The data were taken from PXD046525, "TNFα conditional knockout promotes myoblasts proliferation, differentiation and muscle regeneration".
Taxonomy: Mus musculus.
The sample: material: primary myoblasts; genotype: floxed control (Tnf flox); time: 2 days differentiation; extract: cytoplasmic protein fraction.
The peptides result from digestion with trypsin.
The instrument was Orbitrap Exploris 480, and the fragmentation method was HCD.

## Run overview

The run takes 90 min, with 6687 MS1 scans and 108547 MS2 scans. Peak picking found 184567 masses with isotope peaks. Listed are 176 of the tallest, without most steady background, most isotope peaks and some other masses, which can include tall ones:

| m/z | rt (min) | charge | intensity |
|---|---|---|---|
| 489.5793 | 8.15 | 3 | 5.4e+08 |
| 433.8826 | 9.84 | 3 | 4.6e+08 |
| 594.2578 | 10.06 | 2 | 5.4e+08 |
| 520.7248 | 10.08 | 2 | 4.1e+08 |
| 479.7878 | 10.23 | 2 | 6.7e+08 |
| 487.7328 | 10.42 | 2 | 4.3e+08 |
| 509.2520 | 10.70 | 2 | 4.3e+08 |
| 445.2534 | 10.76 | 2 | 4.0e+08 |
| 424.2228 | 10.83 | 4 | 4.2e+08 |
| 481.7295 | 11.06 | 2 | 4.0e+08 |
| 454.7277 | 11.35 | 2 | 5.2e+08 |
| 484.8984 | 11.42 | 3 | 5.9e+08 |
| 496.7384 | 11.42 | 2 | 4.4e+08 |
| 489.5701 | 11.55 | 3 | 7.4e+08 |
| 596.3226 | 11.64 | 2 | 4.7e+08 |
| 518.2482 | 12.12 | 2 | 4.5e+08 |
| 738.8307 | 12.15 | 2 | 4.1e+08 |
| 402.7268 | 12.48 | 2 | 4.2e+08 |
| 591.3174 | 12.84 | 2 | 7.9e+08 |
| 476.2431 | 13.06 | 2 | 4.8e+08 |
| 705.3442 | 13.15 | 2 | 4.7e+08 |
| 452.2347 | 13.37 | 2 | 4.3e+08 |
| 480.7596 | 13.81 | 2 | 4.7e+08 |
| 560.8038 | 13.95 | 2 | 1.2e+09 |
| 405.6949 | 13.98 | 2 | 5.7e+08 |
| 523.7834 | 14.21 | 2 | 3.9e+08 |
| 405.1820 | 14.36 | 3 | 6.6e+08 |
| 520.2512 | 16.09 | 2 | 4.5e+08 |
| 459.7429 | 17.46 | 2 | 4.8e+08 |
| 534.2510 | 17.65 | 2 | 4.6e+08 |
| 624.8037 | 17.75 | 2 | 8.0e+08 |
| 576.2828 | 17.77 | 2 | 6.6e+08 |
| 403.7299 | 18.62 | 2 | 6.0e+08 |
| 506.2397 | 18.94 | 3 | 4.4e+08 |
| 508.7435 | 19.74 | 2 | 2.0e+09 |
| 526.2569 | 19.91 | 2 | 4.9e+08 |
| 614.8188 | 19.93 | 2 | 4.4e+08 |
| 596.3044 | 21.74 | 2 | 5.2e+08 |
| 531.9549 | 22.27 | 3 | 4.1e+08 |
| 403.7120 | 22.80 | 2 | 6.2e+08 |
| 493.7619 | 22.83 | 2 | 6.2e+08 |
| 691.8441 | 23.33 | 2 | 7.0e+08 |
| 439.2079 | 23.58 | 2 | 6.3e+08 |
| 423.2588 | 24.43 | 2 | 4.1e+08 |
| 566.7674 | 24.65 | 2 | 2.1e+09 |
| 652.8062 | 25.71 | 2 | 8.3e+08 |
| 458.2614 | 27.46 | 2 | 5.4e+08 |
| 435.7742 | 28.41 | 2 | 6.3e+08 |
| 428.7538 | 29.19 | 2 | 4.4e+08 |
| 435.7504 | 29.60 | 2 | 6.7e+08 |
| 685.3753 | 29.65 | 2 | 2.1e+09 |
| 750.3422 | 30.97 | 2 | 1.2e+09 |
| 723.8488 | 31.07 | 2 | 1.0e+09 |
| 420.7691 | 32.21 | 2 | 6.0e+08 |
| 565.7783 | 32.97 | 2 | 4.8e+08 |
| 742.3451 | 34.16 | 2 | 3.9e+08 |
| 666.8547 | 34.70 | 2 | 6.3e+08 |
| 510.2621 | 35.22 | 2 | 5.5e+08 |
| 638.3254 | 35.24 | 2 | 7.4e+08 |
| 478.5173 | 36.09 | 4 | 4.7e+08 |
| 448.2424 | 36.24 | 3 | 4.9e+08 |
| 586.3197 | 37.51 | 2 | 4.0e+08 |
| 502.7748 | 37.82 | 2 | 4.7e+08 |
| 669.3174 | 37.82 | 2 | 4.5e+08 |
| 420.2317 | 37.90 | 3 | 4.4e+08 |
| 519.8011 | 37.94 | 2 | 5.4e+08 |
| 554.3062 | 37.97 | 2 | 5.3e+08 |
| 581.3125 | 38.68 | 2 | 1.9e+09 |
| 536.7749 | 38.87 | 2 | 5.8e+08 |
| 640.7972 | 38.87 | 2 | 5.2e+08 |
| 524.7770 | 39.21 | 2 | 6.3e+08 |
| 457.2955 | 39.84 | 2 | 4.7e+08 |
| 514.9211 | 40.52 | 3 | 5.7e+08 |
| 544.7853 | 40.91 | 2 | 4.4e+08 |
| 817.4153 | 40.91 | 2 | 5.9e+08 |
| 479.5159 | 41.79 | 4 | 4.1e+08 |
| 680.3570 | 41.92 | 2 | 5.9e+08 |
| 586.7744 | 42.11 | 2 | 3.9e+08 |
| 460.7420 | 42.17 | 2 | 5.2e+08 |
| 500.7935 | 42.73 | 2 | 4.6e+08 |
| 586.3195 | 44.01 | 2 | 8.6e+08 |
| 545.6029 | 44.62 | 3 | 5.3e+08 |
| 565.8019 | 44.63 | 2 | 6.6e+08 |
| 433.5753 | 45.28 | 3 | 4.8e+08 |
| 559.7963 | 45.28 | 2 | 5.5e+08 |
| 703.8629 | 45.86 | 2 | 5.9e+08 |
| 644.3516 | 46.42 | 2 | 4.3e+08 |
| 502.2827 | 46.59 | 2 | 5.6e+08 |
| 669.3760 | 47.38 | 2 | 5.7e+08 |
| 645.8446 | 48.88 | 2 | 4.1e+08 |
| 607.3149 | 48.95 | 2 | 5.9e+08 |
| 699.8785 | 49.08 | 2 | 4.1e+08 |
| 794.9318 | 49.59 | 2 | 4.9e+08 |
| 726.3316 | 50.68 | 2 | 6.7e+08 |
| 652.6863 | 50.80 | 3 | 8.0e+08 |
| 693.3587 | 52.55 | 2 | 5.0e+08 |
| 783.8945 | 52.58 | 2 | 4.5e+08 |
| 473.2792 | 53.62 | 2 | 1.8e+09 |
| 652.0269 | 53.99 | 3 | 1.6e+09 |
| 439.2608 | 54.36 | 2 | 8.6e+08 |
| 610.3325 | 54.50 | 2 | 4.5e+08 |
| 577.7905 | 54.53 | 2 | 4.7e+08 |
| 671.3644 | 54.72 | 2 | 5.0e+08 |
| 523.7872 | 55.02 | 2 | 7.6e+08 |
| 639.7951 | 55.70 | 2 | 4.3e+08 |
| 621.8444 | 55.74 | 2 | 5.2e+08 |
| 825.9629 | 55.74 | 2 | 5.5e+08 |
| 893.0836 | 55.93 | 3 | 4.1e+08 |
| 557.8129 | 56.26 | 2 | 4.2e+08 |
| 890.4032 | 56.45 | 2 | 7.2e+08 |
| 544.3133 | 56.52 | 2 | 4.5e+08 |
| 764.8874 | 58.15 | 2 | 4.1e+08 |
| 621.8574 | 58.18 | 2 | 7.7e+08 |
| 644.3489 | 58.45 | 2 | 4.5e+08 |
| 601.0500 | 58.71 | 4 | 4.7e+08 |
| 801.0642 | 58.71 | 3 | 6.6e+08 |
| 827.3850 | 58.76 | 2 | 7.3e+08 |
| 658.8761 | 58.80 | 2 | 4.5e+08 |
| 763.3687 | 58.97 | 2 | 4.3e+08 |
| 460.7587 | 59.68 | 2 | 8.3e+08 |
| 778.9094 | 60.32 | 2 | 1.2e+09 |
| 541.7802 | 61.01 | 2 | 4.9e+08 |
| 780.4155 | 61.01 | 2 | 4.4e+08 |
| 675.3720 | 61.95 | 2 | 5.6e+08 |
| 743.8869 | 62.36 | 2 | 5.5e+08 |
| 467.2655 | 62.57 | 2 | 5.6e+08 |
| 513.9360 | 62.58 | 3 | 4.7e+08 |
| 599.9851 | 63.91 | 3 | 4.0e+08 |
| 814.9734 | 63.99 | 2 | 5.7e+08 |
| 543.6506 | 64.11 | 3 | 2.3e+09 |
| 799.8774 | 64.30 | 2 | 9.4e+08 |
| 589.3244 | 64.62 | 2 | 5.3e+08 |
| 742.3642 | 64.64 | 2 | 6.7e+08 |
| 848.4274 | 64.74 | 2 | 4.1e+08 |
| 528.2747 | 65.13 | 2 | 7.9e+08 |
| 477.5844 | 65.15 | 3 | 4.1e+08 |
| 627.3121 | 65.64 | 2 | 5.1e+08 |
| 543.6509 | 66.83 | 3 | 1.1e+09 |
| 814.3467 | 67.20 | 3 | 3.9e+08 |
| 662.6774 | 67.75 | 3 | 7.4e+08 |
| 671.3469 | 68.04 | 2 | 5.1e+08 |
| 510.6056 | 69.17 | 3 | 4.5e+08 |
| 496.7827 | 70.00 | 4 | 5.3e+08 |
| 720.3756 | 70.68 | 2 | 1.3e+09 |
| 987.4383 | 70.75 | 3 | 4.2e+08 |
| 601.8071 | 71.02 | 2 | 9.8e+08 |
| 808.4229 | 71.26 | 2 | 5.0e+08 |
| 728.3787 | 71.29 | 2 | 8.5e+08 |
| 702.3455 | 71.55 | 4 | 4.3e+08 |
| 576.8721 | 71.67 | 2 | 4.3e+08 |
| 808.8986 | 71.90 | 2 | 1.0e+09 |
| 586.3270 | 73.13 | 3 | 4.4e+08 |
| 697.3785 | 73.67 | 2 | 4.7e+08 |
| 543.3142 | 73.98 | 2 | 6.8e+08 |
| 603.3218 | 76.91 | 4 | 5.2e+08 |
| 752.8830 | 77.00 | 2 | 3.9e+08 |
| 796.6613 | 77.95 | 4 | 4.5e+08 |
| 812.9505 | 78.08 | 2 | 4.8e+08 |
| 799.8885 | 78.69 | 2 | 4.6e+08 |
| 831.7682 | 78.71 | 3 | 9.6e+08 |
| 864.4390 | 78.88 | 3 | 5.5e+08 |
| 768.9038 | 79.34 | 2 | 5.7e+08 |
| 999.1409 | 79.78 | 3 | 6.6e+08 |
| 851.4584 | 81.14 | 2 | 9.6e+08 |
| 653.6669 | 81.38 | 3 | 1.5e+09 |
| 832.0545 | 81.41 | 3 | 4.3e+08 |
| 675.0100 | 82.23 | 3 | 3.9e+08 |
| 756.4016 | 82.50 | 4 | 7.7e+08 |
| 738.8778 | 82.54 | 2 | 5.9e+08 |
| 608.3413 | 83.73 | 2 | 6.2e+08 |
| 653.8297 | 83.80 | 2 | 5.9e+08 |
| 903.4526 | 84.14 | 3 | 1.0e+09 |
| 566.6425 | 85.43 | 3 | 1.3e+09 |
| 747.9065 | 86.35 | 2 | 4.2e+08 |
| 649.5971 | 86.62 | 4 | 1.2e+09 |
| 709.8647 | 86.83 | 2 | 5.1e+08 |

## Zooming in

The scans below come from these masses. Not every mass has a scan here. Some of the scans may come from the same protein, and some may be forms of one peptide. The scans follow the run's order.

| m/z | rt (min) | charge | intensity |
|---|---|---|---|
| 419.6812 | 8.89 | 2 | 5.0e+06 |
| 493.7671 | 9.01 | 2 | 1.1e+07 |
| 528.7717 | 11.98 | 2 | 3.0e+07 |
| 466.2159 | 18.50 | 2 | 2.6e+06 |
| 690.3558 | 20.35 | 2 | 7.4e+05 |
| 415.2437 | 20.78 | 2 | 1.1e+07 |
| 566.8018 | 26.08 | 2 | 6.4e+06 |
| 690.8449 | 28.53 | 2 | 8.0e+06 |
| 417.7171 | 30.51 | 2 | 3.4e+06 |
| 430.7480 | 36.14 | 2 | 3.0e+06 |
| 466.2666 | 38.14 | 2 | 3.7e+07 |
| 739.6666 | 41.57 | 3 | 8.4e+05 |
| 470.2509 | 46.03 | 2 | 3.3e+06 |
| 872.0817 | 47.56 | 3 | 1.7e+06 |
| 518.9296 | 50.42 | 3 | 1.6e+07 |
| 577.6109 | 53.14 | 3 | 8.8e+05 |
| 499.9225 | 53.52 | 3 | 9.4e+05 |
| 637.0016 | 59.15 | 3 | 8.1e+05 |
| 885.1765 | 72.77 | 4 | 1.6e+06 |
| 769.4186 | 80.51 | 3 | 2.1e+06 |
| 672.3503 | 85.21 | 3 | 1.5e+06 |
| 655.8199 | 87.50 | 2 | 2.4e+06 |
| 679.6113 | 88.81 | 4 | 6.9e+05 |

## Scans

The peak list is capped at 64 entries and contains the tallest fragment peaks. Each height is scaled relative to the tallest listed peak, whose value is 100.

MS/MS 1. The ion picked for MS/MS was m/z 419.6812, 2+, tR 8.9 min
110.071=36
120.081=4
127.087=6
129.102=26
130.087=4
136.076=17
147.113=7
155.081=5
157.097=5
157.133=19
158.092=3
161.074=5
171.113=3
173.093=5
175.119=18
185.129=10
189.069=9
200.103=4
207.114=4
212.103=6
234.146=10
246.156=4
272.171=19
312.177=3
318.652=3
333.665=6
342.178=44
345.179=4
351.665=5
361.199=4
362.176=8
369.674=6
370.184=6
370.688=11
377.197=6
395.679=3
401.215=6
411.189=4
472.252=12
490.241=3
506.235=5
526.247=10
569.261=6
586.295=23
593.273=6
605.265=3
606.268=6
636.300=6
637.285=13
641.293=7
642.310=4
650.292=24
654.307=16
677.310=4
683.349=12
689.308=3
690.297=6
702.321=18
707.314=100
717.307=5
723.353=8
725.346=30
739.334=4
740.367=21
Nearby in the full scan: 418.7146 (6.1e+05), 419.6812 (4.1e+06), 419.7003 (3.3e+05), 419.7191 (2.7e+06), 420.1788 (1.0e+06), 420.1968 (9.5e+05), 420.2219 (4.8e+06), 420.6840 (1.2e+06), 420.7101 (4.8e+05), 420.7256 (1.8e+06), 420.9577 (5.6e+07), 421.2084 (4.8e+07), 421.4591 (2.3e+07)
Possible sequences:
#1 MGGSEMAR, high, 99%
Identified fragments:
707.31,y7
650.29,y6
175.12,y1
189.07,b2
593.27,y5
377.20,y3
161.07,a2
506.24,y4
246.16,y2
158.09,y1-NH3
689.31,y7-H2O

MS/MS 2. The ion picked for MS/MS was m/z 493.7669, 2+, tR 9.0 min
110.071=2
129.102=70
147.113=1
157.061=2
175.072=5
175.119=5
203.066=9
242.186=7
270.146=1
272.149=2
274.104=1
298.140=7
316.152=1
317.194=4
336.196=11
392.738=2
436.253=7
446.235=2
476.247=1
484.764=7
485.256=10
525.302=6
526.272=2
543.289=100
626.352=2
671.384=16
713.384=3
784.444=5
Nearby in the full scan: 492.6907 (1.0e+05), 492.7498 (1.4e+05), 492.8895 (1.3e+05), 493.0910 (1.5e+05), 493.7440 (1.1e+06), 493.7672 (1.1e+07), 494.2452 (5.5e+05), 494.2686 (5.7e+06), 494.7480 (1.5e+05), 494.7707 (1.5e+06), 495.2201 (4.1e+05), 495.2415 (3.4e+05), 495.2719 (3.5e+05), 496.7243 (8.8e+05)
Possible sequences:
#1 N(+0.98)SLKPEAAR, high, 99%
Identified fragments:
543.29,y5
671.38,y6
336.20,y6^2
485.26,parent-NH3^2
203.07,b2
242.19,LK internal
298.14,b3-H2O
436.25,y8^2
484.76,parent-H2O^2
175.12,y1
175.07,a2
317.19,y3
272.15,y5^2
446.24,y4
392.74,y7^2
316.15,b3

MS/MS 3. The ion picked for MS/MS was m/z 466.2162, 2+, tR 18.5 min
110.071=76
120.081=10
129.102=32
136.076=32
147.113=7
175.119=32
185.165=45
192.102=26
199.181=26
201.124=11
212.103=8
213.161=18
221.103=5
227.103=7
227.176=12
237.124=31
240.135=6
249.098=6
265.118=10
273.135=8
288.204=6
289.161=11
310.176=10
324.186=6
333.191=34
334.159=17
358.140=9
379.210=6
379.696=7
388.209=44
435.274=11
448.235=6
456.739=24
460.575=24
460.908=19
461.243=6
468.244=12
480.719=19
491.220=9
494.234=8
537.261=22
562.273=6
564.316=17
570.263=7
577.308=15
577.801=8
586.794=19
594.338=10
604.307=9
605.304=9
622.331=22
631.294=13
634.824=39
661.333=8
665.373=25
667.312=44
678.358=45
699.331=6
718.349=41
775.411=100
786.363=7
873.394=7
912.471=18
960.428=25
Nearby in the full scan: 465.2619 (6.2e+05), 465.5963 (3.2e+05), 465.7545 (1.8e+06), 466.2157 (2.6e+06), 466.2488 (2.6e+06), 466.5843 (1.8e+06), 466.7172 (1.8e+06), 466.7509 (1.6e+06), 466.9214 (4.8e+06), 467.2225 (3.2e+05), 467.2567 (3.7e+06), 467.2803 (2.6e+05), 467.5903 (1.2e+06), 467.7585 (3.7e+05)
Possible sequences: unidentified

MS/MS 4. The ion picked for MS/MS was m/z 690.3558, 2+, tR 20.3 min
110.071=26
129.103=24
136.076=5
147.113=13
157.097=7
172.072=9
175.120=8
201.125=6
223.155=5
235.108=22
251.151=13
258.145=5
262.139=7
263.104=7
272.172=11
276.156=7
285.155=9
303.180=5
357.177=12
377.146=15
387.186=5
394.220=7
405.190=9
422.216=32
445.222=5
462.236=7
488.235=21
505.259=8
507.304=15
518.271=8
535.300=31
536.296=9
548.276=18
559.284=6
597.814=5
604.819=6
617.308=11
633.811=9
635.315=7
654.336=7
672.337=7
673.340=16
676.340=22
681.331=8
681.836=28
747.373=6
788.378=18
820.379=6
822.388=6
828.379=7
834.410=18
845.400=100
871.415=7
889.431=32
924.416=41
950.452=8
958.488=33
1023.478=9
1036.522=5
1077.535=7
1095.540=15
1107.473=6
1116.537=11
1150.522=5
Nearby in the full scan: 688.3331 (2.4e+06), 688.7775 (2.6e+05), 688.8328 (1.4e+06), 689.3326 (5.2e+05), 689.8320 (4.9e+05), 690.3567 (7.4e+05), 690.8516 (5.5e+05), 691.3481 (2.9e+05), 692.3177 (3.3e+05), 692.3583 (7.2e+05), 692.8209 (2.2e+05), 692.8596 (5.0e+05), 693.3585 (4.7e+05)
Possible sequences:
#1 NGLHLPQDTQEK, fairly high, 90%
Identified fragments:
845.40,y7
958.49,y8
422.22,b4
535.30,b5
681.84,parent-NH3^2
110.07,imm H
129.10,y1-H2O
488.24,y4-NH3
548.28,y9^2
507.30,a5
1095.54,y9
147.11,y1
251.15,LH internal
617.31,b11^2
285.16,b3
172.07,b2
405.19,b4-NH3
518.27,b5-NH3
505.26,y4
828.38,y7-NH3
394.22,a4
1077.54,y9-H2O
276.16,y2
604.82,y10^2
258.15,y2-H2O
223.16,LH-CO internal
387.19,y3-NH3

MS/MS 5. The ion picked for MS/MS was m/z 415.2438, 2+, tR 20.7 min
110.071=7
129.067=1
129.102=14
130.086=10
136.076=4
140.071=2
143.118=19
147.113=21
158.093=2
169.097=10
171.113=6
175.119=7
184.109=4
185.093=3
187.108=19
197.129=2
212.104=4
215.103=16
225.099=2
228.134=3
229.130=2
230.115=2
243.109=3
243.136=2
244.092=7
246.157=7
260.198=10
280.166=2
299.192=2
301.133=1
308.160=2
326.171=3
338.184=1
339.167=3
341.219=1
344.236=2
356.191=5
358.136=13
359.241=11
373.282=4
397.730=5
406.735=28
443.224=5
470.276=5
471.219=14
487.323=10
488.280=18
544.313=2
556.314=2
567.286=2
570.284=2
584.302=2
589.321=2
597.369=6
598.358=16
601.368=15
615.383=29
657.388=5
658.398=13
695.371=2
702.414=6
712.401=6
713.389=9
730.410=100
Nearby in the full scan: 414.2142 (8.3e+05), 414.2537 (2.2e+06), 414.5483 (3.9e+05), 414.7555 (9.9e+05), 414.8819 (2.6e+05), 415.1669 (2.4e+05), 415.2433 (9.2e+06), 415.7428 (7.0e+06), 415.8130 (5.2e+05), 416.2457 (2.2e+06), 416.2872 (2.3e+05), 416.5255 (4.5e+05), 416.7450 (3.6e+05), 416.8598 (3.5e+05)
Possible sequences:
#1 VDQNLLK, high, 99%
Identified fragments:
730.41,y6
615.38,y5
147.11,y1
187.11,a2
598.36,y5-NH3
215.10,b2
129.10,y1-H2O
471.22,DQNL internal
358.14,DQN internal
487.32,y4
130.09,y1-NH3
260.20,y2
713.39,y6-NH3
244.09,DQ internal
712.40,y6-H2O
356.19,QNL internal
373.28,y3
243.11,QN internal
228.13,NL internal
570.28,b5
341.22,NLL internal

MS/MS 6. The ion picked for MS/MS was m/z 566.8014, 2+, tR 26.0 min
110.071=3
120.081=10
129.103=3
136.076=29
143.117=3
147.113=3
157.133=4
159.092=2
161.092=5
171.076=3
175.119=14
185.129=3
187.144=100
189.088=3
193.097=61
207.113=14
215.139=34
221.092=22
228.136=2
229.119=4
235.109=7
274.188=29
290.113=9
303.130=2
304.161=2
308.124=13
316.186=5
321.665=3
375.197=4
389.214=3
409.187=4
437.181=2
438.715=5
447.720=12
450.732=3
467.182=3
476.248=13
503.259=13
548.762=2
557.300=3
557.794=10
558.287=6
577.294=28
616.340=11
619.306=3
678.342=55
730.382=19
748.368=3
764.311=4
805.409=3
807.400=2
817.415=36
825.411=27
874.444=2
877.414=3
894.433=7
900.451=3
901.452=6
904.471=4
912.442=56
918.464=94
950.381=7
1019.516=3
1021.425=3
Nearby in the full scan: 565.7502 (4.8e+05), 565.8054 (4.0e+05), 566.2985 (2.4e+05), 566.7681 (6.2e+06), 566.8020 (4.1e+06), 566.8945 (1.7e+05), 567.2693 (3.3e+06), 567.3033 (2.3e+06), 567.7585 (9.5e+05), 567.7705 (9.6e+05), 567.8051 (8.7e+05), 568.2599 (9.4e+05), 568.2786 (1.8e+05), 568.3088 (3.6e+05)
Possible sequences:
#1 TLTSNLNDVR, high, 99%
Identified fragments:
187.14,a2
918.46,y8
817.42,y7
215.14,b2
274.19,y2
730.38,y6
175.12,y1
503.26,y4
616.34,y5
557.79,parent-H2O^2
558.29,parent-NH3^2
316.19,b3
161.09,TS-CO internal
450.73,y8-H2O^2
189.09,TS internal
389.21,y3
900.45,y8-H2O
171.08,TS-H2O internal
228.14,NL internal
303.13,TSN internal
Probable second peptide in the scan: GYSFTTTAER [z=2] - b2 221.09, y2 304.16, b3 308.12, y3 375.20, y4 476.25, y5 577.29, y6 678.34, y7 825.41, y8 912.44

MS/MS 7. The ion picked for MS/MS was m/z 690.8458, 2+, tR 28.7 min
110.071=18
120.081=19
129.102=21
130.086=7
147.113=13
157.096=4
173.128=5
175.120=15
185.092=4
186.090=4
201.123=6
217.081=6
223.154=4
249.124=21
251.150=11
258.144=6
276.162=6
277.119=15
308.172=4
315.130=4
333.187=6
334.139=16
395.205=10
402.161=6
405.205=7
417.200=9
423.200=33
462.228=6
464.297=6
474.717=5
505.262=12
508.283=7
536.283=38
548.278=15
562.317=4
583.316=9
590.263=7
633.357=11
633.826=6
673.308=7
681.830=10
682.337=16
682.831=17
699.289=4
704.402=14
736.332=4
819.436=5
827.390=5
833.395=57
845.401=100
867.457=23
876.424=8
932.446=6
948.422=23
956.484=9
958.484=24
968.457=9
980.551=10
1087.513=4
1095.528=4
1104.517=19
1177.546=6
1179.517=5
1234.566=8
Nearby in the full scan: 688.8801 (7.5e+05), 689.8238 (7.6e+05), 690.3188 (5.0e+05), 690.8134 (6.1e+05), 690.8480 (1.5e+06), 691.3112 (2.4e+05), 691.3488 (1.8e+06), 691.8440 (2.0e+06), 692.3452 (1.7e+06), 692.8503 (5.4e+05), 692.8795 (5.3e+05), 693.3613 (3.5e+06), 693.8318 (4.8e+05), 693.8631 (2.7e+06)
Against scan 4, the neutral mass is about 0.98 Da heavier. Shared peaks include scan 4's y1, y4, y7, y8 and y9^2. Moved by the same mass: scan 4's b4 to 423.20, b5 to 536.28.
Possible sequences:
#1 N(+0.98)GLHLPQDTQEK, medium, 75%
#2 something unlisted, very low, 25%
Identified fragments:
845.40,y7
536.28,b5
423.20,b4
958.48,y8
129.10,y1-H2O
110.07,imm H
548.28,y9^2
147.11,y1
505.26,y4
251.15,LH internal
395.21,a4
681.83,parent-H2O^2
1234.57,b11
876.42,b8
130.09,y1-NH3
258.14,a3
217.08,DT internal
827.39,y7-H2O
308.17,GLH internal
223.15,LH-CO internal
1087.51,b10-H2O

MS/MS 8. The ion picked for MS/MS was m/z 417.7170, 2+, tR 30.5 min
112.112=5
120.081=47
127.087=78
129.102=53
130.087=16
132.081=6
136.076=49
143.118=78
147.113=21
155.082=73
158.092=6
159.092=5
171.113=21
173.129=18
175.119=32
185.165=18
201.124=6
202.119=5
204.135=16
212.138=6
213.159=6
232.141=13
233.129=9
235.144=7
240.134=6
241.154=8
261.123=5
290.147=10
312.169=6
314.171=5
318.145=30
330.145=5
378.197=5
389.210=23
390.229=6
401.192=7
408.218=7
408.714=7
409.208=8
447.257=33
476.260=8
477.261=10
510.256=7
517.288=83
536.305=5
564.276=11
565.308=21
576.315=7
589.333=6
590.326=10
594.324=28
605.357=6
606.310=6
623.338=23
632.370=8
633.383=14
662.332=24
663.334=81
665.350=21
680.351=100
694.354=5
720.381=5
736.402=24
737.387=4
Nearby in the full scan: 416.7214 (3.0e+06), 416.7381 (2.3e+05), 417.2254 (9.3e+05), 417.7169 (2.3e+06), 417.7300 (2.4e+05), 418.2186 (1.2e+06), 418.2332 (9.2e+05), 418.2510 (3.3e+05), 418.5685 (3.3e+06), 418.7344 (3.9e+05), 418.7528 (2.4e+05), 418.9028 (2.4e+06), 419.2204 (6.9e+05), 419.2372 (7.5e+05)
Possible sequences:
#1 GPYVWGR, fairly high, 95%
Identified fragments:
680.35,y5
517.29,y4
127.09,a2
155.08,b2
136.08,imm Y
175.12,y1
318.15,b3
389.21,y6^2
232.14,y2
290.15,a3
233.13,PY-CO internal
408.71,parent-H2O^2
401.19,y3-NH3
158.09,y1-NH3
261.12,PY internal
159.09,imm W

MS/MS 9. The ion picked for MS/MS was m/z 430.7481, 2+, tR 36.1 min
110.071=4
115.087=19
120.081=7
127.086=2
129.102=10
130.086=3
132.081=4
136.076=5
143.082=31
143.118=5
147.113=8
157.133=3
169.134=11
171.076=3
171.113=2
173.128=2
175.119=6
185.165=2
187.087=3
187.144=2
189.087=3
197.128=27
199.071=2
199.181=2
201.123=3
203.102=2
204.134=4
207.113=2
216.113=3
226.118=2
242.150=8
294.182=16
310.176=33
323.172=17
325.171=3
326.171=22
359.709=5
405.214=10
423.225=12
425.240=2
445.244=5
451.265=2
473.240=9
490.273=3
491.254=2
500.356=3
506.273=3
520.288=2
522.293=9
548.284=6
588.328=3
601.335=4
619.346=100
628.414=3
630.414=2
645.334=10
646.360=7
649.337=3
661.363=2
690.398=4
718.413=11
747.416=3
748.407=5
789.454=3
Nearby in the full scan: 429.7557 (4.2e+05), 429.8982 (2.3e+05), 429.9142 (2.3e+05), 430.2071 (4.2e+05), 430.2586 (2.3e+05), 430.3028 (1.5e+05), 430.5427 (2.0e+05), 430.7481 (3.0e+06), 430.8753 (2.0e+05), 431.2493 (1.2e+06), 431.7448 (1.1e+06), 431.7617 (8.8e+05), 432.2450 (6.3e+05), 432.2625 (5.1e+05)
Possible sequences:
#1 AAVPVEFK, high, 99%
Identified fragments:
619.35,y5
310.18,y5^2
143.08,b2
197.13,VP internal
326.17,PVE internal
115.09,a2
294.18,y2
423.23,y3
718.41,y6
169.13,VP-CO internal
405.21,y3-H2O
129.10,y1-H2O
473.24,PVEF internal
522.29,y4
242.15,b3
147.11,y1
120.08,imm F
359.71,y6^2
143.12,AV-CO internal
601.34,y5-H2O
130.09,y1-NH3
789.45,y7
425.24,VPVE internal
171.11,AV internal

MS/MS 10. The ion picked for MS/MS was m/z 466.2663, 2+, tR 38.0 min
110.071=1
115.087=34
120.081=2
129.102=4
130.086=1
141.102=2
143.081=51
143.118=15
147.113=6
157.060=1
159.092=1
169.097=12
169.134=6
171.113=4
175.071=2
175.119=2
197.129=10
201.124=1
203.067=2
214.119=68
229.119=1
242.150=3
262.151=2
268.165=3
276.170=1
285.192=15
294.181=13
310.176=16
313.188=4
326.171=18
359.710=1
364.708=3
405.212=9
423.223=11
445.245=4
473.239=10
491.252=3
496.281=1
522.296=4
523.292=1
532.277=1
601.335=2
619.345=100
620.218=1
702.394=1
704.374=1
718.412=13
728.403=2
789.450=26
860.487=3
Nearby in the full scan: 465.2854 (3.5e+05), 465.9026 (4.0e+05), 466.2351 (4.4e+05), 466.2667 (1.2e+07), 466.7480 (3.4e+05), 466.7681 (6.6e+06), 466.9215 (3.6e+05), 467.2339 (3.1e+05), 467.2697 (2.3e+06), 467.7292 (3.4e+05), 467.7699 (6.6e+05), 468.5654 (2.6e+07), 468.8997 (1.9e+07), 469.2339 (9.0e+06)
Compared with scan 9, this peptide measures about 71.04 Da heavier. The peaks in common include that scan's y2, y3, y4, y5, y5^2, y6, y6^2 and y7. Shifted by that mass: scan 9's b3 to 313.19 (b4 here).
Possible sequences:
#1 AAAVPVEFK, high, 99%
Identified fragments:
619.35,y5
214.12,b3
143.08,b2
115.09,a2
789.45,y7
326.17,PVE internal
310.18,y5^2
285.19,a4
143.12,AV-CO internal
294.18,y2
718.41,y6
423.22,y3
197.13,VP internal
473.24,PVEF internal
405.21,y3-H2O
169.13,VP-CO internal
147.11,y1
129.10,y1-H2O
313.19,b4
522.30,y4
171.11,AV internal
860.49,y8
242.15,AAV internal
268.17,AVP internal
601.34,y5-H2O
120.08,imm F
130.09,y1-NH3
201.12,VE-CO internal
276.17,y2-H2O
359.71,y6^2
229.12,VE internal

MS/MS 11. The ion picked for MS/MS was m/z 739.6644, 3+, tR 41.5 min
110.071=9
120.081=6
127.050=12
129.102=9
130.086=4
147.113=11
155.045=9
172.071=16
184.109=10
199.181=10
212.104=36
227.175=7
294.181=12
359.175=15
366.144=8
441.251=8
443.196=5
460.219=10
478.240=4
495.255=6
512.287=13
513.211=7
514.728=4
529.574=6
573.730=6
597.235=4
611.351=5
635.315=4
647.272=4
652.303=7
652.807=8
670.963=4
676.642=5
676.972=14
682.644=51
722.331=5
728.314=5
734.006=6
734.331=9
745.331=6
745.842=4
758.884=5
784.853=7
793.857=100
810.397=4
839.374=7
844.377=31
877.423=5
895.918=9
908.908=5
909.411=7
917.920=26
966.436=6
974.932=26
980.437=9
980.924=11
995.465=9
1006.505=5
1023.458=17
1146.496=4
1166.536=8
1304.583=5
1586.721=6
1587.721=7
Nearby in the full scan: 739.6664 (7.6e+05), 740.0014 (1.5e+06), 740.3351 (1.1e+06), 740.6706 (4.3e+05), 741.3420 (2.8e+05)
Possible sequences:
#1 GNPNFTPGEHC(+57.02)EEHVAFFK, high, 99%
Identified fragments:
793.86,y13^2
682.64,y17^3
212.10,NP internal
844.38,y14^2
974.93,y16^2
917.92,y15^2
1023.46,y17^2
172.07,b2
512.29,y4
294.18,y2
147.11,y1
184.11,NP-CO internal
460.22,PNFT internal
155.05,b2-NH3
129.10,y1-H2O
110.07,imm H
366.14,b4-NH3
1166.54,y9
652.81,y10^2 13C
441.25,y3
909.41,y15-NH3^2
1587.72,y13 13C
652.30,y10^2
784.85,y13-H2O^2
513.21,b5-NH3
1586.72,y13
495.26,y4-NH3
120.08,imm F
966.44,y16-NH3^2
745.33,y12^2
611.35,y5
908.91,y15-H2O^2
1006.51,y8
130.09,y1-NH3
597.24,b11-H2O^2

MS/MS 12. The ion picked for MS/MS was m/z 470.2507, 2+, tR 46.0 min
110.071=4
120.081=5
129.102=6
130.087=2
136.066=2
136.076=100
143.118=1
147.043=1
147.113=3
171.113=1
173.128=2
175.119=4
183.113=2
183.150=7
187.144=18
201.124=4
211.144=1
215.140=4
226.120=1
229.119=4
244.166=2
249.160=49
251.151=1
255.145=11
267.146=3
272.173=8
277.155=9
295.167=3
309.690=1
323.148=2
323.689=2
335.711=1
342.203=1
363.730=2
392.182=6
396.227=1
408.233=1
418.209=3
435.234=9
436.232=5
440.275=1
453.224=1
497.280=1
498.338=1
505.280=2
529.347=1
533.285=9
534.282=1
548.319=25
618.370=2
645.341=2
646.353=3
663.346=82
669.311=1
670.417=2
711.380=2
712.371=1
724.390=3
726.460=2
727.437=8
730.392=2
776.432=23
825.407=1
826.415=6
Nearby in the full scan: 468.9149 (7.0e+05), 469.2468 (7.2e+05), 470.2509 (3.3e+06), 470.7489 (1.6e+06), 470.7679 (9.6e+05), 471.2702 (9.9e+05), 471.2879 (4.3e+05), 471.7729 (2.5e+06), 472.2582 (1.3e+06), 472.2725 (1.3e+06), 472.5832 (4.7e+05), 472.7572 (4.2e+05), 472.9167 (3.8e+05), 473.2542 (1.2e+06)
Possible sequences:
#1 YLDLYPR, high, 99%
Identified fragments:
136.08,imm Y
663.35,y5
249.16,a2
548.32,y4
776.43,y6
255.15,y2-NH3
435.23,y3
277.16,b2
272.17,y2
392.18,b3
201.12,LD-CO internal
175.12,y1
229.12,LD internal
418.21,y3-NH3
645.34,y5-H2O
342.20,LDL internal

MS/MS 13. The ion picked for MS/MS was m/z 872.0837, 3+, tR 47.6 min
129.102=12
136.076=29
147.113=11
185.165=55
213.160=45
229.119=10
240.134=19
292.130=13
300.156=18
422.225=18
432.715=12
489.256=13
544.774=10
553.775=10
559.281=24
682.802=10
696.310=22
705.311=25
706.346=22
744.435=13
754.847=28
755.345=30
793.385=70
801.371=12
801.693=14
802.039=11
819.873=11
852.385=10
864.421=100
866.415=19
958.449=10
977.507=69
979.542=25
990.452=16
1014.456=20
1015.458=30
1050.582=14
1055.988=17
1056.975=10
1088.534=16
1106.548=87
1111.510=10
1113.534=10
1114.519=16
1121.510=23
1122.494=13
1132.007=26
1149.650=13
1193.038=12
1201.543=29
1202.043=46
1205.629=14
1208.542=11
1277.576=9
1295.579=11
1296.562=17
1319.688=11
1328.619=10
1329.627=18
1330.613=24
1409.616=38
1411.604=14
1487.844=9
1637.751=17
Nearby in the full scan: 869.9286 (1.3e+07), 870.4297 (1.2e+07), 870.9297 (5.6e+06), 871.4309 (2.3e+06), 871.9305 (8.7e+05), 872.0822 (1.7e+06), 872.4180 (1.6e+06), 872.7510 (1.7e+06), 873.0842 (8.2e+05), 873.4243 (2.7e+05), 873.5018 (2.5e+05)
Possible sequences:
#1 VLYQMGHEYSSNVELASFHSTSK, high, 99%
Identified fragments:
864.42,y8
1106.55,y10
793.39,y7
977.51,y9
185.17,a2
1202.04,y21^2 13C
213.16,b2
1409.62,b12
755.35,b13^2 13C
1201.54,y21^2
136.08,imm Y
754.85,b13^2
1132.01,b20-NH3^2
705.31,b12^2
559.28,y5
1121.51,b9
706.35,y6
696.31,b12-H2O^2
422.23,y4
1055.99,y19^2
990.45,y18^2
1088.53,y10-H2O
489.26,y9^2
292.13,YQ internal
432.72,y8^2
1193.04,y21-NH3^2
129.10,y1-H2O
1295.58,b11
147.11,y1
1208.54,b10
958.45,b8
544.77,y10-H2O^2
553.78,y10^2
229.12,VE internal

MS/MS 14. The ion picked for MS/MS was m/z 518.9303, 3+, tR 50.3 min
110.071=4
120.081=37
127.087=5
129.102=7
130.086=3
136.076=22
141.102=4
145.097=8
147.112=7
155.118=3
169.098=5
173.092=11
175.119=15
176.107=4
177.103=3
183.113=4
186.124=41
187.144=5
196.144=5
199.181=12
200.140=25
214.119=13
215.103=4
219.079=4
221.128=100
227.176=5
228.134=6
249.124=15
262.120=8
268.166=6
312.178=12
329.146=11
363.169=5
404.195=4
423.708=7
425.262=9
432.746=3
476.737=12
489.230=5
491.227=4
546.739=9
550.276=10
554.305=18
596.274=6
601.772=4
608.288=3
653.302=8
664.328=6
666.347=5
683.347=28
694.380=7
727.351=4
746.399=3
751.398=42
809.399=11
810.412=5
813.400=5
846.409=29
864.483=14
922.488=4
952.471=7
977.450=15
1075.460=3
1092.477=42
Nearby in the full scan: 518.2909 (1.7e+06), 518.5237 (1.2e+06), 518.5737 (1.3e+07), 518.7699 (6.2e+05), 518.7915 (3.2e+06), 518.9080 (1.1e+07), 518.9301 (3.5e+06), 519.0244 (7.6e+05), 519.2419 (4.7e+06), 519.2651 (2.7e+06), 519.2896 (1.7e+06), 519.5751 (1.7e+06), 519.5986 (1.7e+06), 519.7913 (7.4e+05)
Possible sequences:
#1 NILDFPQHVSPC(+57.02)K, high, 99%
Identified fragments:
120.08,imm F
200.14,a2
476.74,y8^2
550.28,y9^2
952.47,y8
147.11,y1
129.10,y1-H2O
664.33,y11^2
228.13,b2
810.41,b7-H2O
491.23,y4
110.07,imm H
404.20,y3
727.35,y6
130.09,y1-NH3
Probable second peptide in the scan: TFNVDMYEEIHR [z=3] - y1 175.12, b2 249.12, y2 312.18, b3 363.17, y3 425.26, y4 554.31, y5 683.35, y6 846.41, y7 977.45, y8 1092.48

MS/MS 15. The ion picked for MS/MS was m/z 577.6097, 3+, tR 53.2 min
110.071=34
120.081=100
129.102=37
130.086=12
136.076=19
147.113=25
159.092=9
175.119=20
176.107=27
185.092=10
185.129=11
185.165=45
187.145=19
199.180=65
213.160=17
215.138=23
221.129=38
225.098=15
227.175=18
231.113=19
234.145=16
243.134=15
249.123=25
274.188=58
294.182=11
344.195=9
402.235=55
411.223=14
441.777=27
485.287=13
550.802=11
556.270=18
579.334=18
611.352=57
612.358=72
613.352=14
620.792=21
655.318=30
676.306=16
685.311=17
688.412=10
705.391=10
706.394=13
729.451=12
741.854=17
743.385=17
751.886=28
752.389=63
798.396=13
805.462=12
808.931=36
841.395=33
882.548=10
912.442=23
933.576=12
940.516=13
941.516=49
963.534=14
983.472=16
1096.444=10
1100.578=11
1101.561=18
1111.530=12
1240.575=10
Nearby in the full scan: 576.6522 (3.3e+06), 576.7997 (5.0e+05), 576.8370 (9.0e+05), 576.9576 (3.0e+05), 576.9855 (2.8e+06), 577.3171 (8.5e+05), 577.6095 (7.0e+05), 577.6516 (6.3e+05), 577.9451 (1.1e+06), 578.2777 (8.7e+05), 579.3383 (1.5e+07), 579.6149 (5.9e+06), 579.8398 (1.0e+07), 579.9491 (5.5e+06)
Possible sequences:
#1 FTLEEGAAAWHEDVR, high, 99%
Identified fragments:
120.08,imm F
274.19,y2
221.13,a2
110.07,imm H
841.40,y6
655.32,y5
249.12,b2
912.44,y7
620.79,y11^2
175.12,y1
231.11,b2-H2O
556.27,y10^2
741.85,y13^2
685.31,y12^2
676.31,y12-H2O^2
983.47,y8
1111.53,y10
1240.58,y11
344.20,b3-H2O
159.09,imm W

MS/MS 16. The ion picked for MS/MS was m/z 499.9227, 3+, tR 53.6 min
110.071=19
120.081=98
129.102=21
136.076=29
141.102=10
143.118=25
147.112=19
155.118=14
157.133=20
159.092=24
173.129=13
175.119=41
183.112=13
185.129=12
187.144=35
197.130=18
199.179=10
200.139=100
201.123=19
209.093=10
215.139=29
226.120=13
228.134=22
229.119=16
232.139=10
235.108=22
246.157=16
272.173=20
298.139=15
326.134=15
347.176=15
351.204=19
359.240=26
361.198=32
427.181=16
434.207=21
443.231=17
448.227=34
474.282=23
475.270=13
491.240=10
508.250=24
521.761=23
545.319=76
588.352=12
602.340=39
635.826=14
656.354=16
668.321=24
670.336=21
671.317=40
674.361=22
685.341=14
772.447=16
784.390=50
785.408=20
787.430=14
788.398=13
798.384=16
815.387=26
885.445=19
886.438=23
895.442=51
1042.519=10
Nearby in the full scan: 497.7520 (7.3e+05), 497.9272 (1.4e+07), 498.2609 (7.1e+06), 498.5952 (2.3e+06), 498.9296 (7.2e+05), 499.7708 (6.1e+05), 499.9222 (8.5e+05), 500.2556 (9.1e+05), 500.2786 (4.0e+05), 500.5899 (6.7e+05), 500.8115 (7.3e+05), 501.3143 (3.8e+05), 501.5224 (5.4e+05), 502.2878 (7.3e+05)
Relative to scan 14, the neutral mass is about 57.02 Da lighter. The peaks in common include that scan's b2 and y1. Shifted by that mass, divided by the ion's charge: that scan's y3 to 347.18, y4 to 434.21, y6 to 670.34, y8 to 895.44, y8^2 to 448.23.
Possible sequences:
#1 NILDFPQHVSPCK, high, 99%
Identified fragments:
200.14,a2
120.08,imm F
895.44,y8
448.23,y8^2
521.76,y9^2
228.13,b2
129.10,y1-H2O
670.34,y6
434.21,y4
147.11,y1
110.07,imm H
798.38,y7
347.18,y3
635.83,y11^2
209.09,y4-NH3^2
1042.52,y9

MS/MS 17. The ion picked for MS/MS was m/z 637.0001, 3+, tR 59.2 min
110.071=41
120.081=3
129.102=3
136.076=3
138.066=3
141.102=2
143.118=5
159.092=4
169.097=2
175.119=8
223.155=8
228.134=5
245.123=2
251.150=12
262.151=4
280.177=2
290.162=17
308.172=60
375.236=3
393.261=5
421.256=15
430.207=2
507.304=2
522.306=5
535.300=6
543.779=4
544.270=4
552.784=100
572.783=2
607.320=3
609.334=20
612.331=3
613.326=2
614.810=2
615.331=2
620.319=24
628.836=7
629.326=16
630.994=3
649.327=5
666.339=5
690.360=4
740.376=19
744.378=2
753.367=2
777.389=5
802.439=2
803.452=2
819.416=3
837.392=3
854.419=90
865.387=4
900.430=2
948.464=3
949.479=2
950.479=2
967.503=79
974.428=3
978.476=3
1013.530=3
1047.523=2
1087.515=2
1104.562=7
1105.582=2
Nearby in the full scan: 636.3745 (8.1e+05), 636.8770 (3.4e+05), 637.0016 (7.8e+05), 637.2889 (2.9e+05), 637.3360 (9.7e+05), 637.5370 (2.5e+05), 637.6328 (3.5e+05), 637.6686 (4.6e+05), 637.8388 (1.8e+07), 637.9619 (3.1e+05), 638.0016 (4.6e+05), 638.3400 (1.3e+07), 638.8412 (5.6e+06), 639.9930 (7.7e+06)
Possible sequences: unidentified
A peptide near this m/z would explain some peaks: GLHLNMSFISR [z=2] - y1 175.12, y2 262.15, b3 308.17, y3 375.24, b4 421.26, y4 522.31, b5 535.30, y5 609.33, b6 666.34, y6 740.38, b7 753.37, y7 854.42, y8 967.50, b9 1013.53, y9 1104.56

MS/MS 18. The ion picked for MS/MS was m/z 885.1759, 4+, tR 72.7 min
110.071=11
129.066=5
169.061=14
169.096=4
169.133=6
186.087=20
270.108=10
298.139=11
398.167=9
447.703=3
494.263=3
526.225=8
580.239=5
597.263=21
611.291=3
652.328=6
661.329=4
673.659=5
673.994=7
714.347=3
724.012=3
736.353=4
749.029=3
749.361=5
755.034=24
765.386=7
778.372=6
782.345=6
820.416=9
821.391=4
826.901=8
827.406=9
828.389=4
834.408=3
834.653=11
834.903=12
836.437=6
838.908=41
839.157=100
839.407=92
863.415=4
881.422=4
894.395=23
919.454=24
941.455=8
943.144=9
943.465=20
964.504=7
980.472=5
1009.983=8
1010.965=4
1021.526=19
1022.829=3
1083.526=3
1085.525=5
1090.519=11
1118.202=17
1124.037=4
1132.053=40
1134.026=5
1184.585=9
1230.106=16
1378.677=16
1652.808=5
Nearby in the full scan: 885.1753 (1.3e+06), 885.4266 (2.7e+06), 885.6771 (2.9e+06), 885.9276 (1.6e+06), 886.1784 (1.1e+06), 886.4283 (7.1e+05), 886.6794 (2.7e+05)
Possible sequences:
#1 GQPGDQQAPAEPVPFHTQPFSHYGQALC(+57.02)VAFR, high, 99%
Identified fragments:
839.16,y30^4 13C
839.41,y30^4 13C2
838.91,y30^4
1132.05,y19^2
755.03,y19^3
919.45,y24^3
597.26,PGDQQA internal
186.09,b2
1021.53,y9
1118.20,y30^3
1230.11,y21^2
1378.68,y24^2
169.06,b2-NH3
110.07,imm H
298.14,PAE internal
270.11,PGD internal
398.17,QPGD internal
827.41,y14^2 13C
1184.59,y10
943.14,y25^3
820.42,y21^3
526.23,PGDQQ internal
826.90,y14^2
941.46,y16^2
1009.98,y17^2
673.99,y17^3 13C
964.50,y8
836.44,y7
778.37,y13^2
782.35,b8
652.33,y5
673.66,y17^3
1652.81,y14
863.42,y22^3
661.33,y11^2
1083.53,y18^2
611.29,PFHTQ internal
494.26,PAEPV internal

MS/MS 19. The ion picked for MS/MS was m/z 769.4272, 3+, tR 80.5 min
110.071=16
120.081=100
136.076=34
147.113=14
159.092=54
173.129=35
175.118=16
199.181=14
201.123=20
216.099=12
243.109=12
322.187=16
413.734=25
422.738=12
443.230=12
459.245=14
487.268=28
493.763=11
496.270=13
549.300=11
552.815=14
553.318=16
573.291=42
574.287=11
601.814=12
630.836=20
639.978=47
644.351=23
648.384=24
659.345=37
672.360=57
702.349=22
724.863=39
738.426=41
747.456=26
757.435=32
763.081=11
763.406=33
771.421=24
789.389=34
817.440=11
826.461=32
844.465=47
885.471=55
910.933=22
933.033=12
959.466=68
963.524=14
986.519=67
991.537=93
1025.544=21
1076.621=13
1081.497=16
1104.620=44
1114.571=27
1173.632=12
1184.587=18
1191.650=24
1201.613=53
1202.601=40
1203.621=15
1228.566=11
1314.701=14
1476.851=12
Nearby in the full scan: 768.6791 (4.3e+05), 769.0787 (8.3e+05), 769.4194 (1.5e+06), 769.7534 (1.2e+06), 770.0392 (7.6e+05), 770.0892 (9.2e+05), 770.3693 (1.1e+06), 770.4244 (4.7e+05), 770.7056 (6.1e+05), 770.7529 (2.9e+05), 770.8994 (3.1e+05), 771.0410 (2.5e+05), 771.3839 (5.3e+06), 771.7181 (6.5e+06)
Possible sequences:
#1 SLNQFQIPVQHYLHELVIK, low, 60%
#2 something unlisted, low, 40%
Identified fragments:
120.08,imm F
738.43,y12^2
173.13,a2
136.08,imm Y
201.12,b2
110.07,imm H
147.11,y1
443.23,b4
Probable second peptide in the scan: RPGSFVLSFLSQTNVVNHFR [z=3] - y1 175.12, y2 322.19, y3 459.25, y4 573.29, b6 644.35, y5 672.36, b7 757.44, y6 771.42, b8 844.47, y7 885.47, y8 986.52, b9 991.54, b10 1104.62, y9 1114.57, b11 1191.65, y10 1201.61

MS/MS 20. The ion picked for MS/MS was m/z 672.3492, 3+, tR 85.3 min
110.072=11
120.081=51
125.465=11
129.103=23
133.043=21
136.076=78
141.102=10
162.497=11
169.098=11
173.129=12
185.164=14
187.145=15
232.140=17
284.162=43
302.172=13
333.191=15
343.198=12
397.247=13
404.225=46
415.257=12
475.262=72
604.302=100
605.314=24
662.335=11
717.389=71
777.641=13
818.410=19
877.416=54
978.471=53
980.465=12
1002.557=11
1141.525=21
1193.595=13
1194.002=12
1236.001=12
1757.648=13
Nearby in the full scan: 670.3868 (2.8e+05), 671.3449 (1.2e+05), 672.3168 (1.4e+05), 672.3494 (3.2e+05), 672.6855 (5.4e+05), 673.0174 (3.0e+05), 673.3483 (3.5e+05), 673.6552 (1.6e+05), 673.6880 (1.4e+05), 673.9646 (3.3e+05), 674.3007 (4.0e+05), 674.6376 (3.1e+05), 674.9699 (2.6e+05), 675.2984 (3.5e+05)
Possible sequences:
#1 ISTILFGAAYTC(+57.02)LEAATGR, high, 99%
Identified fragments:
604.30,y6
136.08,imm Y
475.26,y5
717.39,y7
877.42,y8
978.47,y9
120.08,imm F
404.23,y4
284.16,b3-H2O
133.04,imm C(cam)
1141.53,y10
232.14,y2
333.19,y3
397.25,b4-H2O
302.17,b3
173.13,a2
415.26,b4

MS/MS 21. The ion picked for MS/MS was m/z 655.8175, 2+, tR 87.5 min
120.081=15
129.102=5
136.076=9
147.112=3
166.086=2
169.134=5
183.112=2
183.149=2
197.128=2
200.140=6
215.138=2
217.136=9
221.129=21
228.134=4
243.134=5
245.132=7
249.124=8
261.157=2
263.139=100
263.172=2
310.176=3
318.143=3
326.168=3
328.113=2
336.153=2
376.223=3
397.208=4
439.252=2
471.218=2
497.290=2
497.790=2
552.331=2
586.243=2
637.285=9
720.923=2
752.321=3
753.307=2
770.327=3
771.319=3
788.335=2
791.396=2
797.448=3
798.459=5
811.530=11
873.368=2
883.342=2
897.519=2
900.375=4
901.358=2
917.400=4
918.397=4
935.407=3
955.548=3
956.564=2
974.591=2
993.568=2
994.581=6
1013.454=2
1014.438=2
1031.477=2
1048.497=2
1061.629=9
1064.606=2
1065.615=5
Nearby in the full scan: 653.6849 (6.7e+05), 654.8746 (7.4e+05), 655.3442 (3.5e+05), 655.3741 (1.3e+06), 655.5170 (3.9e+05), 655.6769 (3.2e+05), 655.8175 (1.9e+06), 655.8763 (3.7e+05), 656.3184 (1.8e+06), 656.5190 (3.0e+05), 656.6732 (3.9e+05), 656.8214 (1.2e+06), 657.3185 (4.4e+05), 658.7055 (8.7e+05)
Possible sequences:
#1 NLNEDTTFLPF, high, 99%
Identified fragments:
263.14,y2
221.13,TF-CO internal
120.08,imm F
249.12,TF internal
200.14,a2
918.40,b8-NH3
228.13,b2
917.40,b8-H2O
376.22,y3
771.32,b7-NH3
935.41,b8
770.33,b7-H2O
166.09,y1
788.34,b7
586.24,b5
1048.50,b9
471.22,b4
1031.48,b9-NH3
261.16,FL internal

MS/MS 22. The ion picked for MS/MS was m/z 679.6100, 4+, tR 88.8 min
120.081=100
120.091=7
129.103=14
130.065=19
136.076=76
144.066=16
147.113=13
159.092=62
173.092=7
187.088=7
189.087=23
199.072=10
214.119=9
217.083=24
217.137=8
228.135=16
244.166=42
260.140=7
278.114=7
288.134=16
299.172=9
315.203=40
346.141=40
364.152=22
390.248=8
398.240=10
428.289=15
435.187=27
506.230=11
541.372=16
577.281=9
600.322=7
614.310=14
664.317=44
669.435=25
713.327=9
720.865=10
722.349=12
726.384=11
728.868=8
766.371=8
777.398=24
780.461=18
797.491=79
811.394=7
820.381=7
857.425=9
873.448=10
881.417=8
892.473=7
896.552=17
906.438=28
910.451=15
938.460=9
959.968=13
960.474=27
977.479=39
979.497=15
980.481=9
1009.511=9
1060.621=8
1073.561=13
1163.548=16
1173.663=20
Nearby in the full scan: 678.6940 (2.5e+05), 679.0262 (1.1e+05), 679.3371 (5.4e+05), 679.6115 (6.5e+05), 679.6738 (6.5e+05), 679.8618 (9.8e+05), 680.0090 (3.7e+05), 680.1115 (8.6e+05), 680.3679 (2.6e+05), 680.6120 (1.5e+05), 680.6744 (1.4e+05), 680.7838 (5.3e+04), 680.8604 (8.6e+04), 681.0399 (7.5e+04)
Possible sequences:
#1 DTFAATASQLHSNVVNYVQQILAPK, high, 99%
Identified fragments:
120.08,imm F
797.49,y7
136.08,imm Y
244.17,y2
346.14,b3-H2O
315.20,y3
960.47,b18^2 13C
435.19,b4
669.44,y6
217.08,b2
189.09,a2
364.15,b3
1173.66,y10
780.46,y7-NH3
896.55,y8
541.37,y5
428.29,y4
910.45,b17^2
129.10,y1-H2O
959.97,b18^2
147.11,y1
722.35,b14^2
506.23,b5
199.07,b2-H2O
214.12,NV internal
278.11,NY internal
173.09,AT internal
820.38,b16-NH3^2
Probable second peptide in the scan: LNAVVNDFWAEISESVDK [z=3] - b2 228.14, b3 299.17, b4 398.24, y5 577.28, y6 664.32, b7 726.38, y7 777.40, b8 873.45, y8 906.44, y9 977.48

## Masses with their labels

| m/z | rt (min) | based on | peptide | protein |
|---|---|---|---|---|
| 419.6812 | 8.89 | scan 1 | MGGSEMAR | Rnpep |
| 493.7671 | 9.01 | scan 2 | N(+0.98)SLKPEAAR | Thop1 |
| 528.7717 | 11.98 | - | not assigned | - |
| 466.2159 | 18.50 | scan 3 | not assigned | - |
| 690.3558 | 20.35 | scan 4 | NGLHLPQDTQEK | Thop1 |
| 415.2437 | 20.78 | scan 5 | VDQNLLK | Thop1 |
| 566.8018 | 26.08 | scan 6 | TLTSNLNDVR | Colec12 |
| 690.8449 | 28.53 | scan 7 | N(+0.98)GLHLPQDTQEK (uncertain) | Thop1, if the peptide is right |
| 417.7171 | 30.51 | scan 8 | GPYVWGR | Rnpep |
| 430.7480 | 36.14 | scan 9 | AAVPVEFK | Idh3b |
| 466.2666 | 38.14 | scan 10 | AAAVPVEFK | Idh3b |
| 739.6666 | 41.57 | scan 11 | GNPNFTPGEHC(+57.02)EEHVAFFK | Rmc1 |
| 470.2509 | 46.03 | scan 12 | YLDLYPR | Thop1 (or a close relative) |
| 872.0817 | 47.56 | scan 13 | VLYQMGHEYSSNVELASFHSTSK | Gpt2 |
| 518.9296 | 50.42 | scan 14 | NILDFPQHVSPC(+57.02)K | Thop1 |
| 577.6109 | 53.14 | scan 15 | FTLEEGAAAWHEDVR | Thop1 |
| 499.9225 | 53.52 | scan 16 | NILDFPQHVSPCK | Thop1 |
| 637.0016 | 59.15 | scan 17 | not assigned | - |
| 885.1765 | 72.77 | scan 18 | GQPGDQQAPAEPVPFHTQPFSHYGQALC(+57.02)VAFR | Rnpep |
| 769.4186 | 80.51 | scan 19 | SLNQFQIPVQHYLHELVIK (uncertain) | Rmc1, if the peptide is right |
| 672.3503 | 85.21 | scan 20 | ISTILFGAAYTC(+57.02)LEAATGR | Rnpep |
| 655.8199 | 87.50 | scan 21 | NLNEDTTFLPF | Thop1 |
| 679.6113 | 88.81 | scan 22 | DTFAATASQLHSNVVNYVQQILAPK | Rnpep |

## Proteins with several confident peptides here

- Scans 1, 8, 18, 20 and 22: 5 peptides of Aminopeptidase B (Rnpep, Q8VCT3). These scans cover residues 96-127, 279-285, 358-376, 612-619 and 624-648 of its 650 residues.
- Scans 2, 4, 5, 12, 14, 15, 16 and 21: 7 peptides of Thimet oligopeptidase (Thop1, Q8C1A5). These scans cover residues 80-92, 132-140, 152-163, 181-191, 351-357, 381-395 and 412-418 of its 687 residues. 1 of the peptides could also come from a close relative. Scan 7 may belong here too.
- Scans 9 and 10: 2 peptides of Isocitrate dehydrogenase [NAD] subunit, mitochondrial (Idh3b, Q91VA7). These scans cover residues 72-80 of its 384 residues.